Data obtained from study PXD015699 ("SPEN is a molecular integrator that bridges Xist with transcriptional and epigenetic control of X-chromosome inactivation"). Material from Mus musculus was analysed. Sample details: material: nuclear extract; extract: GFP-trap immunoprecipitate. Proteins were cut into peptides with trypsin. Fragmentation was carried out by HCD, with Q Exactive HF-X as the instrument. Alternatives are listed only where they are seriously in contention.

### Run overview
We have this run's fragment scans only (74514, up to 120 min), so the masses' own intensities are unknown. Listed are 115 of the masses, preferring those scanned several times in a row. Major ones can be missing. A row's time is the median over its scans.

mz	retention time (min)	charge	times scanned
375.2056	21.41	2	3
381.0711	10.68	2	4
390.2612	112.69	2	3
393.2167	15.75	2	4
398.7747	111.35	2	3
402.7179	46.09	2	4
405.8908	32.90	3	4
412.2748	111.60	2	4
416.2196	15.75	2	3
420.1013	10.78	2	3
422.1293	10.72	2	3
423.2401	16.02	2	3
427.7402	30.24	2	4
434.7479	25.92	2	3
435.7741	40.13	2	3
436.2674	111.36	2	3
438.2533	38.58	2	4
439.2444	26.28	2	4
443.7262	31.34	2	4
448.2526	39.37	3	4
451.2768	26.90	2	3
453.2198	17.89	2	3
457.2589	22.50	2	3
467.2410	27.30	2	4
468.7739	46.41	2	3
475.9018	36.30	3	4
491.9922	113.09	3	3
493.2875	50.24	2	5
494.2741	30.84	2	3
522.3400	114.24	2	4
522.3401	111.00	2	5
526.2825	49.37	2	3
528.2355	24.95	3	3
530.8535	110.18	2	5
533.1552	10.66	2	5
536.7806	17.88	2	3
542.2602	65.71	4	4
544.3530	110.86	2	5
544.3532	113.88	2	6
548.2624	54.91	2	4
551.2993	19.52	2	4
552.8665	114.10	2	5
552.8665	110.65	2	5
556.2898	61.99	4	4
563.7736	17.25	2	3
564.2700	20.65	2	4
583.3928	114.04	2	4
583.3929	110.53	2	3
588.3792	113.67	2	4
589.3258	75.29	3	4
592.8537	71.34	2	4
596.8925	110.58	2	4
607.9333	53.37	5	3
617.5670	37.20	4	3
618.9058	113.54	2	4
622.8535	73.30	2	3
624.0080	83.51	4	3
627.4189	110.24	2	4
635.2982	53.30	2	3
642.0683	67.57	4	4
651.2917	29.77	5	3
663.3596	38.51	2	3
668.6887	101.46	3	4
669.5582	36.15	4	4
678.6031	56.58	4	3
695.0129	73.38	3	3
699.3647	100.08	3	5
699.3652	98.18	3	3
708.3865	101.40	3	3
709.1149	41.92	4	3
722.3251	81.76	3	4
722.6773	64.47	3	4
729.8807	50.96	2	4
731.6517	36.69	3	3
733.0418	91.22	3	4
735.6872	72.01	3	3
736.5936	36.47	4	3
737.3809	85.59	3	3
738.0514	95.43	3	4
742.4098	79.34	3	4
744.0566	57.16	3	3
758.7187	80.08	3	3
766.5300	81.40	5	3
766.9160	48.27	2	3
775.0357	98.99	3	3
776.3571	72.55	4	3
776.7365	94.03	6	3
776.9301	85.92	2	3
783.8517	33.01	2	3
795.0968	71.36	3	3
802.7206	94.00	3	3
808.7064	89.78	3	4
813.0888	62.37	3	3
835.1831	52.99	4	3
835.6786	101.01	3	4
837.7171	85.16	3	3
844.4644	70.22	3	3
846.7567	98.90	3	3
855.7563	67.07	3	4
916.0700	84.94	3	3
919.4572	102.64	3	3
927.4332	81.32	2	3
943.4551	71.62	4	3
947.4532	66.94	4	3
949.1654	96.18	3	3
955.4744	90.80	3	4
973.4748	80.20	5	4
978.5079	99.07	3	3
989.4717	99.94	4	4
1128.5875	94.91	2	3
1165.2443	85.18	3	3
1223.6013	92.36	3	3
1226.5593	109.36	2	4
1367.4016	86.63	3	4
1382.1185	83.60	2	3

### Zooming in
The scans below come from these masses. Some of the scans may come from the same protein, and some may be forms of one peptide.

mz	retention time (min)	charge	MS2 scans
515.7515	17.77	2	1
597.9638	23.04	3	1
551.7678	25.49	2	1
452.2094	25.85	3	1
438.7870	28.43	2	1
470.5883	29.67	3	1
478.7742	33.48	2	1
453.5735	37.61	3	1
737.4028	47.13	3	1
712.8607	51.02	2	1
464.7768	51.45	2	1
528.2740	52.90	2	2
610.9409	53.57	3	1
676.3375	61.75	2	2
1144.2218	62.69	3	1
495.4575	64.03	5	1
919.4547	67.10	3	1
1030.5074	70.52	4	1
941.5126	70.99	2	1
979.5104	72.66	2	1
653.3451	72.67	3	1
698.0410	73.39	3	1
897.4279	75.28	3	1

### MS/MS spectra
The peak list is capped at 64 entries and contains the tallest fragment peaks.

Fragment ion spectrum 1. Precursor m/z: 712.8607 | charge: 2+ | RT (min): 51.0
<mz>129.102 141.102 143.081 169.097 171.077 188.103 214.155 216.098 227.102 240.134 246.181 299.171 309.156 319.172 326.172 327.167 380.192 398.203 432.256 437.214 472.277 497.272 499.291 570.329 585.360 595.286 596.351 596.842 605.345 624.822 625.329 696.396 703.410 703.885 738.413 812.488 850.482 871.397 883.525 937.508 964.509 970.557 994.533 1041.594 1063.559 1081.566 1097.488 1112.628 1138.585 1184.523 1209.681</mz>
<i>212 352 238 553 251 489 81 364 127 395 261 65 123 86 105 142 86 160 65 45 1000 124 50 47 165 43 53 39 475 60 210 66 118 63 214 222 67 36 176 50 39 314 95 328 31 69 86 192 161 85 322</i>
Assignment: ASQGSGSFGTILGSR - fairly high
Annotation:
319.172 → y3
432.256 → y4
624.822 → y13-H2O²⁺
703.410 → y7
850.482 → y8
937.508 → y9
994.533 → y10
1063.559 → y11-H2O
1081.566 → y11
1138.585 → y12

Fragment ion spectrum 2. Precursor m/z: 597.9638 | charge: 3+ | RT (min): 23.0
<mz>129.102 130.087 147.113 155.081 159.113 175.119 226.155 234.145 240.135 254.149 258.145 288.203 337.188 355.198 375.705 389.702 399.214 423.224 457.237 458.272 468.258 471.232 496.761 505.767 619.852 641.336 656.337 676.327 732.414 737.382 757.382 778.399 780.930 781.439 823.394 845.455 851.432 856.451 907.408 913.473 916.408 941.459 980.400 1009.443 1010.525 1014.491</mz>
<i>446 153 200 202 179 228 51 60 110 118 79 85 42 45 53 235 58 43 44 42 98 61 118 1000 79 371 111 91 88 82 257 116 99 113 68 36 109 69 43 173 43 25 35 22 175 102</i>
Assignment: RQNLEHYNGKEFEK - high
Annotation:
129.102 → y1-H2O
130.087 → y1-NH3
147.113 → y1
258.145 → y2-H2O
389.702 → b6²⁺
399.214 → b3
423.224 → y3
471.232 → b7²⁺
641.336 → b5
676.327 → b11-H2O²⁺
737.382 → y6
778.399 → b6
823.394 → b13²⁺
851.432 → y7
941.459 → b7
1014.491 → y8

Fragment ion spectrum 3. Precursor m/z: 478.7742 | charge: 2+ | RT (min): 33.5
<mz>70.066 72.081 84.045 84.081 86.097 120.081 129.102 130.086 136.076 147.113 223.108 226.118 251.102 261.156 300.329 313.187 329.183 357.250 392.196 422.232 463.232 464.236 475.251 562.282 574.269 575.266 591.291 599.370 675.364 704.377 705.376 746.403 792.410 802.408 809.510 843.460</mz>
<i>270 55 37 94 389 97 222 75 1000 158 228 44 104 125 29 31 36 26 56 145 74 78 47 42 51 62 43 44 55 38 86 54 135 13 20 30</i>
Assignment: IPALSPSSGK - high
Annotation:
70.066 → Imm-P
84.081 → Imm-K-NH3
86.097 → Imm-L/I
129.102 → y1-H2O
130.086 → y1-NH3
147.113 → y1
329.183 → y7-H2O²⁺
422.232 → y9²⁺
475.251 → y5
562.282 → y6
675.364 → y7
746.403 → y8
843.460 → y9

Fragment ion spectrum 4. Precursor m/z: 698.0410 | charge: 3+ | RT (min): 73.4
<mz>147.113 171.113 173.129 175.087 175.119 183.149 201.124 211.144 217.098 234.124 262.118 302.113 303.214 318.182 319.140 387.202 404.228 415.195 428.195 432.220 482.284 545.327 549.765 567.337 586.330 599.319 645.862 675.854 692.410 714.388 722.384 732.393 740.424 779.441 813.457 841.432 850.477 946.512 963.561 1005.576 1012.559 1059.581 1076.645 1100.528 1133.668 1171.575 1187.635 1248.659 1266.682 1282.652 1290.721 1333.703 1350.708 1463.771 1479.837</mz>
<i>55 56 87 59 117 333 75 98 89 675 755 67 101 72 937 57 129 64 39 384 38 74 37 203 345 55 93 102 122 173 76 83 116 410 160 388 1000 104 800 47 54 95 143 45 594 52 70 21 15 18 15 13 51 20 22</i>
Assignment: LSPISMLYQDSDKNVILR - fairly high
Annotation:
173.129 → a2
175.119 → y1
201.124 → b2
675.854 → y11²⁺
732.393 → y12²⁺
841.432 → y14²⁺
946.512 → y16²⁺
1059.581 → y9
1187.635 → y10
1350.708 → y11
1463.771 → y12
Looks chimeric with: NFGLIASFLERK/2 at m/z 697.89, with y1 147.113, b2 262.118, y2 303.214, b3 319.140, y5 692.410, y6 779.441, y7 850.477, y8 963.561, y9 1076.645, y10 1133.668

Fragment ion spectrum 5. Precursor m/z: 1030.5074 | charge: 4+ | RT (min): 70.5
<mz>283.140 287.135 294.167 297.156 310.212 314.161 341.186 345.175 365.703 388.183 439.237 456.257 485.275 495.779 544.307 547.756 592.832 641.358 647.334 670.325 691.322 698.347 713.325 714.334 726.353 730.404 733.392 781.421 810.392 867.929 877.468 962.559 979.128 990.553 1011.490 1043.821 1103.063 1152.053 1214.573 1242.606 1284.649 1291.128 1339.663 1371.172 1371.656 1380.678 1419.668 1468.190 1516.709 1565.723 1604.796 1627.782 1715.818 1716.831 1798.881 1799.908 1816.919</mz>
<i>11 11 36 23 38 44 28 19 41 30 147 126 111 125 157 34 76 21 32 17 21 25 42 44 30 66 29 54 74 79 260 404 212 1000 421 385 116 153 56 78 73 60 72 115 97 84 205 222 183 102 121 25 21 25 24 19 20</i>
Assignment: HRPEPLFIPPPPSSYTPNPTSYSGATLYQSQLRS(+79.97)PR - medium / HRPEPLFIPPPPSSYTPNPTSYSGATLYQS(+79.97)QLRSPR - very low / HRPEPLFIPPPPSSYTPNPTSYSGATLY(+79.97)QSQLRSPR - very low
The peaks do not settle the modification site.
Annotation (first sequence):
294.167 → b2
365.703 → b6²⁺
439.237 → b7²⁺
495.779 → b8²⁺
544.307 → b9²⁺
592.832 → b10²⁺
641.358 → b11²⁺
691.322 → y5-NH3
730.404 → b6
733.392 → b13²⁺
877.468 → b7
962.559 → a8
979.128 → y26³⁺
990.553 → b8
1043.821 → y28³⁺
1103.063 → y20-H3PO4²⁺
1152.053 → y20²⁺
1214.573 → y9
1419.668 → y25²⁺
1468.190 → y26²⁺
1516.709 → y27²⁺
1799.908 → b16-NH3
1816.919 → b16

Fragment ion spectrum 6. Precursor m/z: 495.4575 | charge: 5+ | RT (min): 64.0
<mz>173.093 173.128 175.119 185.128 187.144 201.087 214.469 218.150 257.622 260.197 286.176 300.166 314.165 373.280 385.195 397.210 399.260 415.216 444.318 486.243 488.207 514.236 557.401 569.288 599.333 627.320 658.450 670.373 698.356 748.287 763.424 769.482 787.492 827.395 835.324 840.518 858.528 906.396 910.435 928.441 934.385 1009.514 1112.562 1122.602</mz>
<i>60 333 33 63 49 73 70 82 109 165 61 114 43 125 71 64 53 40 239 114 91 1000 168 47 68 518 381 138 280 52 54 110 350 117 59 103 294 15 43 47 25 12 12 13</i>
Assignment: AILTMDEQEDLPKDMLEQLLK - low
Annotation:
185.128 → b2
187.144 → y3²⁺
260.197 → y2
373.280 → y3
399.260 → b4
599.333 → y10-NH3²⁺
627.320 → b6-H2O
Looks chimeric with: NRNELAETLALLK/3 at m/z 495.62, with b3 385.195, y4 444.318, b4 514.236, y5 557.401, y6 658.450, b6 698.356, y7 787.492, b7 827.395, y8 858.528, b8 928.441, b10 1112.562

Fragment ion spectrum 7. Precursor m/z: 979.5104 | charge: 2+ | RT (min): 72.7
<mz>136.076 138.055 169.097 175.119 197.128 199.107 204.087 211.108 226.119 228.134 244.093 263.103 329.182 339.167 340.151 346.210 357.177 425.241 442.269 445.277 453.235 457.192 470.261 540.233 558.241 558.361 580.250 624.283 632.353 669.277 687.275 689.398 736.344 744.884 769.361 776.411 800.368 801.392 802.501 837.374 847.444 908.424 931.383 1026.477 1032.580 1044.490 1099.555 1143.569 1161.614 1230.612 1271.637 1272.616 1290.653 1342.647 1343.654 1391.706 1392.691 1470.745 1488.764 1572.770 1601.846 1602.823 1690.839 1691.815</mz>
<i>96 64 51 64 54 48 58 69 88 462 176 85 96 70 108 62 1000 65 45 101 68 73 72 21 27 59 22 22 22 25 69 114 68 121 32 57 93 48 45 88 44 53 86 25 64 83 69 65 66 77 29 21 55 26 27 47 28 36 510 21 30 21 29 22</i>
Assignment: INELPTEETEIMIVQAK - high
Annotation:
199.107 → internal PT
211.108 → b2-NH3
228.134 → b2
244.093 → internal NE
329.182 → a3
339.167 → b3-H2O
340.151 → b3-NH3
346.210 → y3
357.177 → b3
442.269 → a4
445.277 → y4
453.235 → b4-NH3
457.192 → internal PTEE
470.261 → b4
558.241 → internal PTEET
558.361 → y5
689.398 → y6
744.884 → y13²⁺
1032.580 → y9
1161.614 → y10
1290.653 → y11
1391.706 → y12
1470.745 → y13-H2O
1488.764 → y13
1601.846 → y14

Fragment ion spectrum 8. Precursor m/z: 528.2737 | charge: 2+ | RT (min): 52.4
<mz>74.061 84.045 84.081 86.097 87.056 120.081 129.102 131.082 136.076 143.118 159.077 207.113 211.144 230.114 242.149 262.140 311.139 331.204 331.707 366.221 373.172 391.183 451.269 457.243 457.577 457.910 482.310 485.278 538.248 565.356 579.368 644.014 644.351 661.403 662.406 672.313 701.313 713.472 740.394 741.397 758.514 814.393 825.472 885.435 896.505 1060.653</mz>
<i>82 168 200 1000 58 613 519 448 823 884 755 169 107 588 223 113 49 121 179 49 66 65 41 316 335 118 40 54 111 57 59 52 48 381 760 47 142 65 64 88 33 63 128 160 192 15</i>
Assignment: AVALYFEDK - high
Annotation:
84.045 → Imm-E-H2O
84.081 → Imm-K-NH3
86.097 → Imm-L/I
120.081 → Imm-F
129.102 → y1-H2O
136.076 → Imm-Y
143.118 → a2
242.149 → b3
262.140 → y2
311.139 → internal YF
373.172 → y3-H2O
391.183 → y3
538.248 → y4
701.313 → y5
814.393 → y6
885.435 → y7

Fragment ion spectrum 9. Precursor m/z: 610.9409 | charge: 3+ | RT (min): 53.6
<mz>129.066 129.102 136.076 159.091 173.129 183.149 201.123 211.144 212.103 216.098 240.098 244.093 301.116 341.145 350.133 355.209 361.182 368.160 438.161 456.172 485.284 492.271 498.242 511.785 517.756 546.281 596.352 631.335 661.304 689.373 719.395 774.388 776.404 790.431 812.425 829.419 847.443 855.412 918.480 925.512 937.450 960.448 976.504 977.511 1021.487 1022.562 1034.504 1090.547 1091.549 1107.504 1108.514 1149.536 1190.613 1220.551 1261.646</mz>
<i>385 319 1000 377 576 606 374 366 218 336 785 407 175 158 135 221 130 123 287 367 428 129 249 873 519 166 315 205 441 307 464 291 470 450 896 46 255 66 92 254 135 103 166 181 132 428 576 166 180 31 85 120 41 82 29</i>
Assignment: NEGFYADPYLYHEGR - high
Annotation:
136.076 → Imm-Y
216.098 → a2
244.093 → b2
301.116 → b3
350.133 → internal YAD
361.182 → y3
368.160 → internal GFY
498.242 → y4
517.756 → y8²⁺
661.304 → y5
774.388 → y6
937.450 → y7
1034.504 → y8
1149.536 → y9
Looks chimeric with: SLPLSEGGPPLR/2 at m/z 611.84, with b2 201.123, y6 596.352, y8 812.425, y9 925.512, y10 1022.562

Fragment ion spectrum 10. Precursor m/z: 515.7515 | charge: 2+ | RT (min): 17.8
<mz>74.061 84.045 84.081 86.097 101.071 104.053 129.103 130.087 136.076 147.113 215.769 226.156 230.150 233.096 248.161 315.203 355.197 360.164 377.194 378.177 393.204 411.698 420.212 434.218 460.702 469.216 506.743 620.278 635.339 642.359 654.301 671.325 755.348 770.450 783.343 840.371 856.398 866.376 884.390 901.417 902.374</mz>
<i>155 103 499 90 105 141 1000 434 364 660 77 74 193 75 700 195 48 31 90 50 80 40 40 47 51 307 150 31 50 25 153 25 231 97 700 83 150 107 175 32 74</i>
Assignment: YGRYGGETK - high
Annotation:
74.061 → Imm-T
84.045 → Imm-E-H2O
84.081 → Imm-K-NH3
129.103 → y1-H2O
130.087 → y1-NH3
136.076 → Imm-Y
147.113 → y1
230.150 → y2-H2O
248.161 → y2
360.164 → b3-NH3
377.194 → b3
434.218 → internal GRYG
506.743 → precursor-H2O²⁺
654.301 → b6
755.348 → a7
783.343 → b7
856.398 → a8
866.376 → b8-H2O
884.390 → b8

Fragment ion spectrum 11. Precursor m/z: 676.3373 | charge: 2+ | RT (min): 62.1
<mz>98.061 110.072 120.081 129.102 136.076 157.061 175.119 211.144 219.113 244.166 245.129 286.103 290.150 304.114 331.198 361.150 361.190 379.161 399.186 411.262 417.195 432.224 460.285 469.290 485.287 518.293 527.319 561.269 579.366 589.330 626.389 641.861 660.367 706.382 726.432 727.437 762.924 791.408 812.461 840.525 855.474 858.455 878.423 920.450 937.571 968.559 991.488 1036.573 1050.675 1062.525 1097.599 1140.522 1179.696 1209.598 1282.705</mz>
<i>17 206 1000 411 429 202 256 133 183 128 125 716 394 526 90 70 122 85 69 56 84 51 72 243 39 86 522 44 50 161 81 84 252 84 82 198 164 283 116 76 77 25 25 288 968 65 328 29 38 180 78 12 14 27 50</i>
Assignment: AAFAAEMAATIER - high
Annotation:
120.081 → Imm-F
175.119 → y1
290.150 → b3
361.190 → b4
432.224 → b5
518.293 → y4
561.269 → b6
589.330 → y5
660.367 → y6
791.408 → y7
920.450 → y8
991.488 → y9
1062.525 → y10
1209.598 → y11

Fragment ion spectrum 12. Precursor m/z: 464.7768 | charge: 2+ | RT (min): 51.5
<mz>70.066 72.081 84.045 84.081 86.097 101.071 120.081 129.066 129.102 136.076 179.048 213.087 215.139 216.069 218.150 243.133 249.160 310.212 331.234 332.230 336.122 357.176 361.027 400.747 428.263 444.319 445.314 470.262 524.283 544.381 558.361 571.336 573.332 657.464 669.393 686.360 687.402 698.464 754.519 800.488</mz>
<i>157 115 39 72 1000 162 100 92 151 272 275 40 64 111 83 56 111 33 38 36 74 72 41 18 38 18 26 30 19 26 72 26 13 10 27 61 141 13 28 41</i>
Assignment: GAIENLLAK - high
Annotation:
84.045 → Imm-E-H2O
84.081 → Imm-K-NH3
86.097 → Imm-L/I
101.071 → a2
129.066 → b2
129.102 → y1-H2O
215.139 → internal IE-CO
218.150 → y2
243.133 → internal IE
331.234 → y3
357.176 → internal IEN
400.747 → y7²⁺
444.319 → y4
470.262 → internal IENL
558.361 → y5
669.393 → y6-H2O
687.402 → y6
800.488 → y7

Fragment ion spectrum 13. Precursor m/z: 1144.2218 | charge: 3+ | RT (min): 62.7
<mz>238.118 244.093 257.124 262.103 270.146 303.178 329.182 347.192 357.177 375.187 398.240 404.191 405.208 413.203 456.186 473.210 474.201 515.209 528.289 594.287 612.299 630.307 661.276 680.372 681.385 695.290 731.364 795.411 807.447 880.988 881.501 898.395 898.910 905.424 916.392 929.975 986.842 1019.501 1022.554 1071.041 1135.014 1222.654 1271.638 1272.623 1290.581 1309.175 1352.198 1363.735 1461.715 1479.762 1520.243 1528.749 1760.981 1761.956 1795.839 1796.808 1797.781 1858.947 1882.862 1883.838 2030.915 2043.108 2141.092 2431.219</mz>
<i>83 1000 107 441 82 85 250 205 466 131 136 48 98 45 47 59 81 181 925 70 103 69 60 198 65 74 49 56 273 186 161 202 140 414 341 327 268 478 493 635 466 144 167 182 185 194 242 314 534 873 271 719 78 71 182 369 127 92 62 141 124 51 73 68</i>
Assignment: SSSLPSASGDSSNLPNAPATKPSIASTPLS(+79.97)PQAGR - fairly high
Annotation:
244.093 → b3-H2O
257.124 → internal QAG
262.103 → b3
270.146 → internal PAT
303.178 → y3
347.192 → a4
357.177 → b4-H2O
375.187 → b4
398.240 → internal PATK
515.209 → internal PSASGD
528.289 → y5
612.299 → b7-H2O
630.307 → b7
695.290 → y6
731.364 → y14²⁺
795.411 → y15²⁺
807.447 → y8-H3PO4
880.988 → y18-H3PO4²⁺
905.424 → y8
929.975 → y18²⁺
1071.041 → y21²⁺
1222.654 → y25-H3PO4²⁺
1271.638 → y25²⁺
1290.581 → b14
1352.198 → y28-H3PO4²⁺
1363.735 → y14-H3PO4
1461.715 → y14
1479.762 → y31-H3PO4²⁺
1528.749 → y31²⁺
1760.981 → y18-H3PO4
1858.947 → y18
2043.108 → y21-H3PO4
2141.092 → y21

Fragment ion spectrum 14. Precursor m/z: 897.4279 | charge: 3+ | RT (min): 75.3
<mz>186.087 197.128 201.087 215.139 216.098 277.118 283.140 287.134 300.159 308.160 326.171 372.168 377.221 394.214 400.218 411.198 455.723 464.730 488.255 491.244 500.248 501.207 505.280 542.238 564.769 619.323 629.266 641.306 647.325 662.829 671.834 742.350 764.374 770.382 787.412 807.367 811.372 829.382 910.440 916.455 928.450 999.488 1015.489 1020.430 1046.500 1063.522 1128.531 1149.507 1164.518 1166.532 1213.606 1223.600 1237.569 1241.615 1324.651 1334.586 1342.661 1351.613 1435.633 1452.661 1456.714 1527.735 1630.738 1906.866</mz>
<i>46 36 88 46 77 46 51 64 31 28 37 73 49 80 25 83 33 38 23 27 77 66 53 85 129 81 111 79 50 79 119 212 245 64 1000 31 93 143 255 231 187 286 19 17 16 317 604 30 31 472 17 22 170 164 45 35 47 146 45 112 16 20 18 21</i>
Assignment: not identified

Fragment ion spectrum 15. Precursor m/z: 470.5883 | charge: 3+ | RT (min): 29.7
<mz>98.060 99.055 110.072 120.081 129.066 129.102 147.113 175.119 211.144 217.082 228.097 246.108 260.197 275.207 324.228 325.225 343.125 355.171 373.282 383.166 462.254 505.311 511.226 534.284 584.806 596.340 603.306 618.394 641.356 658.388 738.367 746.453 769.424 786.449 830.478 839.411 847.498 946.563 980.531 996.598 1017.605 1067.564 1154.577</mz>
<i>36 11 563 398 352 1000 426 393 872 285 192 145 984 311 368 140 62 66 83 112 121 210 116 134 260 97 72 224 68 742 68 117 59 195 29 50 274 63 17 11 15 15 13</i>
Assignment: GALTSGHQPSSVLR - high
Annotation:
110.072 → Imm-H
129.066 → b2
175.119 → y1
228.097 → internal TSG-H2O
246.108 → internal TSG
383.166 → internal TSGH
462.254 → y8²⁺
534.284 → y10²⁺
584.806 → y11²⁺
641.356 → y12²⁺
658.388 → y6
769.424 → y7-NH3
786.449 → y7
980.531 → y9
1067.564 → y10
Looks chimeric with: TDSSAVTQLTTRK/3 at m/z 469.92, with y1 147.113, b2 217.082, y4 505.311, y5 618.394, y6 746.453, y7 847.498, y8 946.563, y9 1017.605

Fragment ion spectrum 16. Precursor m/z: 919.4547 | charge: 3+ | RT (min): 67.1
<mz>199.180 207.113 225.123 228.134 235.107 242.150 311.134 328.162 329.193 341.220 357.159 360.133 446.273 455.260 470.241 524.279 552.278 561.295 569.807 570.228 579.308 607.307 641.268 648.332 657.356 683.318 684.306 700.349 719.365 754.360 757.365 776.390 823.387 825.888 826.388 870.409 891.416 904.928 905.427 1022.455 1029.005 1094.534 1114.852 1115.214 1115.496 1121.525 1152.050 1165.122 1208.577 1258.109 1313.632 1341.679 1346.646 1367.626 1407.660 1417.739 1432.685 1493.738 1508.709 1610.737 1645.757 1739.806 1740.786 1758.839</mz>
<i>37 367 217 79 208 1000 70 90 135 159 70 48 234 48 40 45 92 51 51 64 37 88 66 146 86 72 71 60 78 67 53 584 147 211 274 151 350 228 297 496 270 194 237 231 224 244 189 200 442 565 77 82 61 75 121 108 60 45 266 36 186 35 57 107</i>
Assignment: IQVNNMAQVLHTQSAVMDGASDSALR - high
Annotation:
225.123 → b2-NH3
228.134 → internal QV
242.150 → b2
328.162 → internal VNN
341.220 → b3
360.133 → internal NNM
446.273 → y4
455.260 → b4
552.278 → b5-NH3
561.295 → y5
648.332 → y6
683.318 → b6-NH3
700.349 → b6
719.365 → y7
754.360 → b7-NH3
776.390 → y8
823.387 → y16²⁺
891.416 → y9
1022.455 → y10
1029.005 → y20²⁺
1094.534 → y21²⁺
1121.525 → y11
1208.577 → y23²⁺
1258.109 → y24²⁺
1313.632 → y25-NH3²⁺
1407.660 → y14
1508.709 → y15
1645.757 → y16
1758.839 → y17

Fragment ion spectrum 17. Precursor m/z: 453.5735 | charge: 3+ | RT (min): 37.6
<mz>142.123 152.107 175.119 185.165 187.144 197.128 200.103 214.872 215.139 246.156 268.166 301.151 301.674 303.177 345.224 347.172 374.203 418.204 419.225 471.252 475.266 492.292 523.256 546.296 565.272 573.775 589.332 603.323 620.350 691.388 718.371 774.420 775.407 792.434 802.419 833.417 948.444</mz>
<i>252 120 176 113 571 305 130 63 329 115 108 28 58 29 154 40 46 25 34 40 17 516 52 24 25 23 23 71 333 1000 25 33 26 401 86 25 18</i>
Assignment: VITPDTWKDGAR - fairly high
Annotation:
175.119 → y1
185.165 → a2
246.156 → y2
303.177 → y3
418.204 → y4
471.252 → b8²⁺
523.256 → y9²⁺
546.296 → y5
565.272 → y10-NH3²⁺
573.775 → y10²⁺
833.417 → y7
948.444 → y8
Looks chimeric with: LTAQFVAR/2 at m/z 453.26, with b2 215.139, y3 345.224, y4 492.292, y5 620.350, y6 691.388, y7 792.434

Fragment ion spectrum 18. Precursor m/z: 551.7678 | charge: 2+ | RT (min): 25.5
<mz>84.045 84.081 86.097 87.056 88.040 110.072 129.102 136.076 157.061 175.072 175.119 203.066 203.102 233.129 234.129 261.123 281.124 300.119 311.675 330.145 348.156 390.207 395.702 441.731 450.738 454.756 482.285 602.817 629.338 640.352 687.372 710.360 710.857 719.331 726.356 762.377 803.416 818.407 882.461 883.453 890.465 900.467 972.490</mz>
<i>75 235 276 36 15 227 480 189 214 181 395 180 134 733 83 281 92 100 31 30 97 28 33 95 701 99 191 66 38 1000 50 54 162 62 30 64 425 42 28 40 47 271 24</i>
Assignment: SDPYSAGHLR - high
Annotation:
86.097 → Imm-L/I
88.040 → Imm-D
110.072 → Imm-H
136.076 → Imm-Y
175.072 → a2
175.119 → y1
203.066 → b2
233.129 → internal PY-CO
261.123 → internal PY
300.119 → b3
311.675 → y6-H2O²⁺
330.145 → internal PYS-H2O
348.156 → internal PYS
441.731 → y8-H2O²⁺
450.738 → y8²⁺
482.285 → y4
640.352 → y6
803.416 → y7
882.461 → y8-H2O
900.467 → y8

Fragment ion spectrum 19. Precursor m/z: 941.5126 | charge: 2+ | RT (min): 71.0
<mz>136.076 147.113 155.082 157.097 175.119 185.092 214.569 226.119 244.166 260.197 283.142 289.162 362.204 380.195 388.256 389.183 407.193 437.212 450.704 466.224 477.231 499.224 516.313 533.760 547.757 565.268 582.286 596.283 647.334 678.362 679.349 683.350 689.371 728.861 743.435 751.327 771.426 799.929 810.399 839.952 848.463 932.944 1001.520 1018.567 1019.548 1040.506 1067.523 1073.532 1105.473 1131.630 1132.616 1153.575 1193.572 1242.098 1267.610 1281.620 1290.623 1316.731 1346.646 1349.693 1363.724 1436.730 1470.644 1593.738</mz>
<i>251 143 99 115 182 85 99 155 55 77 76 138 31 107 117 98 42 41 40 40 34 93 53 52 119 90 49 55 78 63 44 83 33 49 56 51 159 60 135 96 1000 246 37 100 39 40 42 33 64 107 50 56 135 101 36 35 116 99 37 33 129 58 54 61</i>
Assignment: SVPGPQGQLQFNLQGALK - high
Annotation:
147.113 → y1
260.197 → y2
283.142 → internal GPQ
380.195 → internal PGPQ
388.256 → y4
437.212 → internal PGPQG
516.313 → y5
565.268 → internal PGPQGQ
743.435 → y7
771.426 → y14²⁺
799.929 → y15²⁺
839.952 → y16-NH3²⁺
848.463 → y16²⁺
1018.567 → y9
1316.731 → y12
1349.693 → b13-NH3

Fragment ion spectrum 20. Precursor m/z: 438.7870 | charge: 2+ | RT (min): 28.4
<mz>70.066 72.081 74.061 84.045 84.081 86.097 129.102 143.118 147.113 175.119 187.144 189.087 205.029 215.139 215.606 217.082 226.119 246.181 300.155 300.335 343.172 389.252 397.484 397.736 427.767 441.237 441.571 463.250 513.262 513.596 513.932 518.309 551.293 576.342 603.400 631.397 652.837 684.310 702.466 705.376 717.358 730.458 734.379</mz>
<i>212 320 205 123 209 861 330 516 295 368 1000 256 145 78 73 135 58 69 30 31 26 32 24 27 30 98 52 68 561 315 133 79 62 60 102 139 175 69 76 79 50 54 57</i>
Assignment: KFIKNVK - very low / KFLVNKK - very low / VVRYLVK - very low
The evidence is split between these peptides.
Annotation (first sequence):
72.081 → Imm-V
84.081 → Imm-K-NH3
86.097 → Imm-L/I
129.102 → y1-H2O
147.113 → y1
246.181 → y2
389.252 → b3
603.400 → a5
631.397 → b5
702.466 → a6
730.458 → b6

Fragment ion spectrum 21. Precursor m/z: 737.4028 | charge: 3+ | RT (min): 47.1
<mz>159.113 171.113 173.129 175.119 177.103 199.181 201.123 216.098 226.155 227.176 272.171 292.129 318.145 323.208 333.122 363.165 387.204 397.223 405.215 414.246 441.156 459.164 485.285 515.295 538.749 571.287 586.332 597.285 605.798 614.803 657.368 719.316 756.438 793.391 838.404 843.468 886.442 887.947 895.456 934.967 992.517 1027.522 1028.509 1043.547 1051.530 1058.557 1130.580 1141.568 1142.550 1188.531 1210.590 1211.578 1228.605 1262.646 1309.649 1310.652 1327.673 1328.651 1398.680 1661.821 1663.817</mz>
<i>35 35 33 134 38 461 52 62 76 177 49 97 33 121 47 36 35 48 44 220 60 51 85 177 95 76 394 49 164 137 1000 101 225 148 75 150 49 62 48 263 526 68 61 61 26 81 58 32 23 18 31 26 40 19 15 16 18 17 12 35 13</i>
Assignment: LIPPKPSSQGFTNSVAATPAAR - high
Annotation:
171.113 → internal VA
175.119 → y1
199.181 → a2
216.098 → internal SQ
226.155 → internal PK
227.176 → b2
323.208 → internal PPK
363.165 → internal FTN
397.223 → y4-NH3
414.246 → y4
515.295 → y5
586.332 → y6
657.368 → y7
756.438 → y8
843.468 → y9
895.456 → y18²⁺
992.517 → y20²⁺
1058.557 → y11
1262.646 → y13
1661.821 → y17

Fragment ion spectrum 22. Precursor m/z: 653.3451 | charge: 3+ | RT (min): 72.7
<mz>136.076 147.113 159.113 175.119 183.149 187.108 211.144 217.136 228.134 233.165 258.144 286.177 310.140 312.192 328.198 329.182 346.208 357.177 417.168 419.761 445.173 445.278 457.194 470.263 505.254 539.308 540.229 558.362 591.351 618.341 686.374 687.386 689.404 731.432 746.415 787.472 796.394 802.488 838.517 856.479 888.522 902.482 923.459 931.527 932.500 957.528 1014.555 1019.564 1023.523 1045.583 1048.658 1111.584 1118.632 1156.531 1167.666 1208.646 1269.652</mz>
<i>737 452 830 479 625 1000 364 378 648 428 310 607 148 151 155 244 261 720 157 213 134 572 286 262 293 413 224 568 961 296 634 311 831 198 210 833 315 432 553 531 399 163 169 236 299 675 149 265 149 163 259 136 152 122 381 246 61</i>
The same neutral mass as scan 7, at another charge and at about the same time. Recurring here: that scan's b2, b3, b4, y3, y4, y5 and y6.
Assignment: INELPTEETEIMIVQAK - high
Annotation:
147.113 → y1
228.134 → b2
312.192 → internal LPT
328.198 → y3-H2O
329.182 → a3
346.208 → y3
357.177 → b3
445.278 → y4
457.194 → internal PTEE
470.263 → b4
558.362 → y5
689.404 → y6
802.488 → y7
931.527 → y8
1014.555 → y9-H2O
1156.531 → b10

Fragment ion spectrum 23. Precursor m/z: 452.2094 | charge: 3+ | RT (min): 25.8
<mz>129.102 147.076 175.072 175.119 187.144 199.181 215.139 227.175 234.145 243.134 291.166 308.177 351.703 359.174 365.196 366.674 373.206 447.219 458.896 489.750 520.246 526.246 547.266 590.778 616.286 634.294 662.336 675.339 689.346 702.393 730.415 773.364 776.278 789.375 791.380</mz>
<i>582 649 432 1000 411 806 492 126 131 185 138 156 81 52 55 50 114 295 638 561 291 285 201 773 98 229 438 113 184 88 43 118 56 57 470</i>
Assignment: SSSDSFEHFRR - high
Annotation:
147.076 → a2
175.072 → b2
175.119 → y1
308.177 → y4²⁺
489.750 → y7²⁺
547.266 → y8²⁺
590.778 → y9²⁺
634.294 → y10²⁺

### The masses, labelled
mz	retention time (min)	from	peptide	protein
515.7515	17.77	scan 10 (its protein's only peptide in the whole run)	YGRYGGETK	Srsf7 (rests on one peptide)
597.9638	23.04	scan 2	RQNLEHYNGKEFEK	Skt
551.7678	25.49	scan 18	SDPYSAGHLR	Brd4
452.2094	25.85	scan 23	SSSDSFEHFRR	Brd4
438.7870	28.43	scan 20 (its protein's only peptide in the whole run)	KFIKNVK (only a guess)	Snx19, if the peptide is right (rests on one peptide)
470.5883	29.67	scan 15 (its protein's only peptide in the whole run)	GALTSGHQPSSVLR	Pias3 (rests on one peptide)
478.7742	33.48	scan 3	IPALSPSSGK	Skt
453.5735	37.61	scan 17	VITPDTWKDGAR	Cript
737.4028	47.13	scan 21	LIPPKPSSQGFTNSVAATPAAR	Trerf1
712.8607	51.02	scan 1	ASQGSGSFGTILGSR	Usp37
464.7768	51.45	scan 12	GAIENLLAK	Trim33
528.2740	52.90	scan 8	AVALYFEDK	Trim33
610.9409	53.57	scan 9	NEGFYADPYLYHEGR	Skt
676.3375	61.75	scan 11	AAFAAEMAATIER	Trerf1
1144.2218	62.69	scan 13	SSSLPSASGDSSNLPNAPATKPSIASTPLS(+79.97)PQAGR	Skt
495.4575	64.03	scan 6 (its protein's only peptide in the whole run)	AILTMDEQEDLPKDMLEQLLK (uncertain)	Daam1, if the peptide is right (rests on one peptide)
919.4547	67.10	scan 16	IQVNNMAQVLHTQSAVMDGASDSALR	Trerf1
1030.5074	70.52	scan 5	HRPEPLFIPPPPSSYTPNPTSYSGATLYQSQLRS(+79.97)PR (uncertain)	Trerf1, if the peptide is right
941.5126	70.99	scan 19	SVPGPQGQLQFNLQGALK	Gdf3
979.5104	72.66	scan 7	INELPTEETEIMIVQAK	Brd4
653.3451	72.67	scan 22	INELPTEETEIMIVQAK	Brd4
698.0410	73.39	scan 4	LSPISMLYQDSDKNVILR	Gdf3
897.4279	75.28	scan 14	unlabelled	-

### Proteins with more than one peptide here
- Scans 2, 3, 9 and 13: 4 peptides of Sickle tail protein (Skt, A2AQ25). These scans cover residues 389-403, 981-994 and 1804-1848 of its 1946 residues.
- Scans 4 and 19: 2 peptides of Growth/differentiation factor 3 (Gdf3, Q07104). These scans cover residues 172-189 and 336-353 of its 366 residues.
- Scans 7, 18, 22 and 23: 3 peptides of Bromodomain-containing protein 4 (Brd4, Q9ESU6). These scans cover residues 161-177, 1054-1063 and 1255-1265 of its 1400 residues.
- Scans 8 and 12: 2 peptides of E3 ubiquitin-protein ligase TRIM33 (Trim33, Q99PP7). These scans cover residues 337-345 and 1083-1091 of its 1142 residues.
- Scans 11, 16 and 21: 3 peptides of Transcriptional-regulating factor 1 (Trerf1, Q8BXJ2). These scans cover residues 157-182, 598-619 and 1128-1140 of its 1205 residues. Scan 5 may belong here too.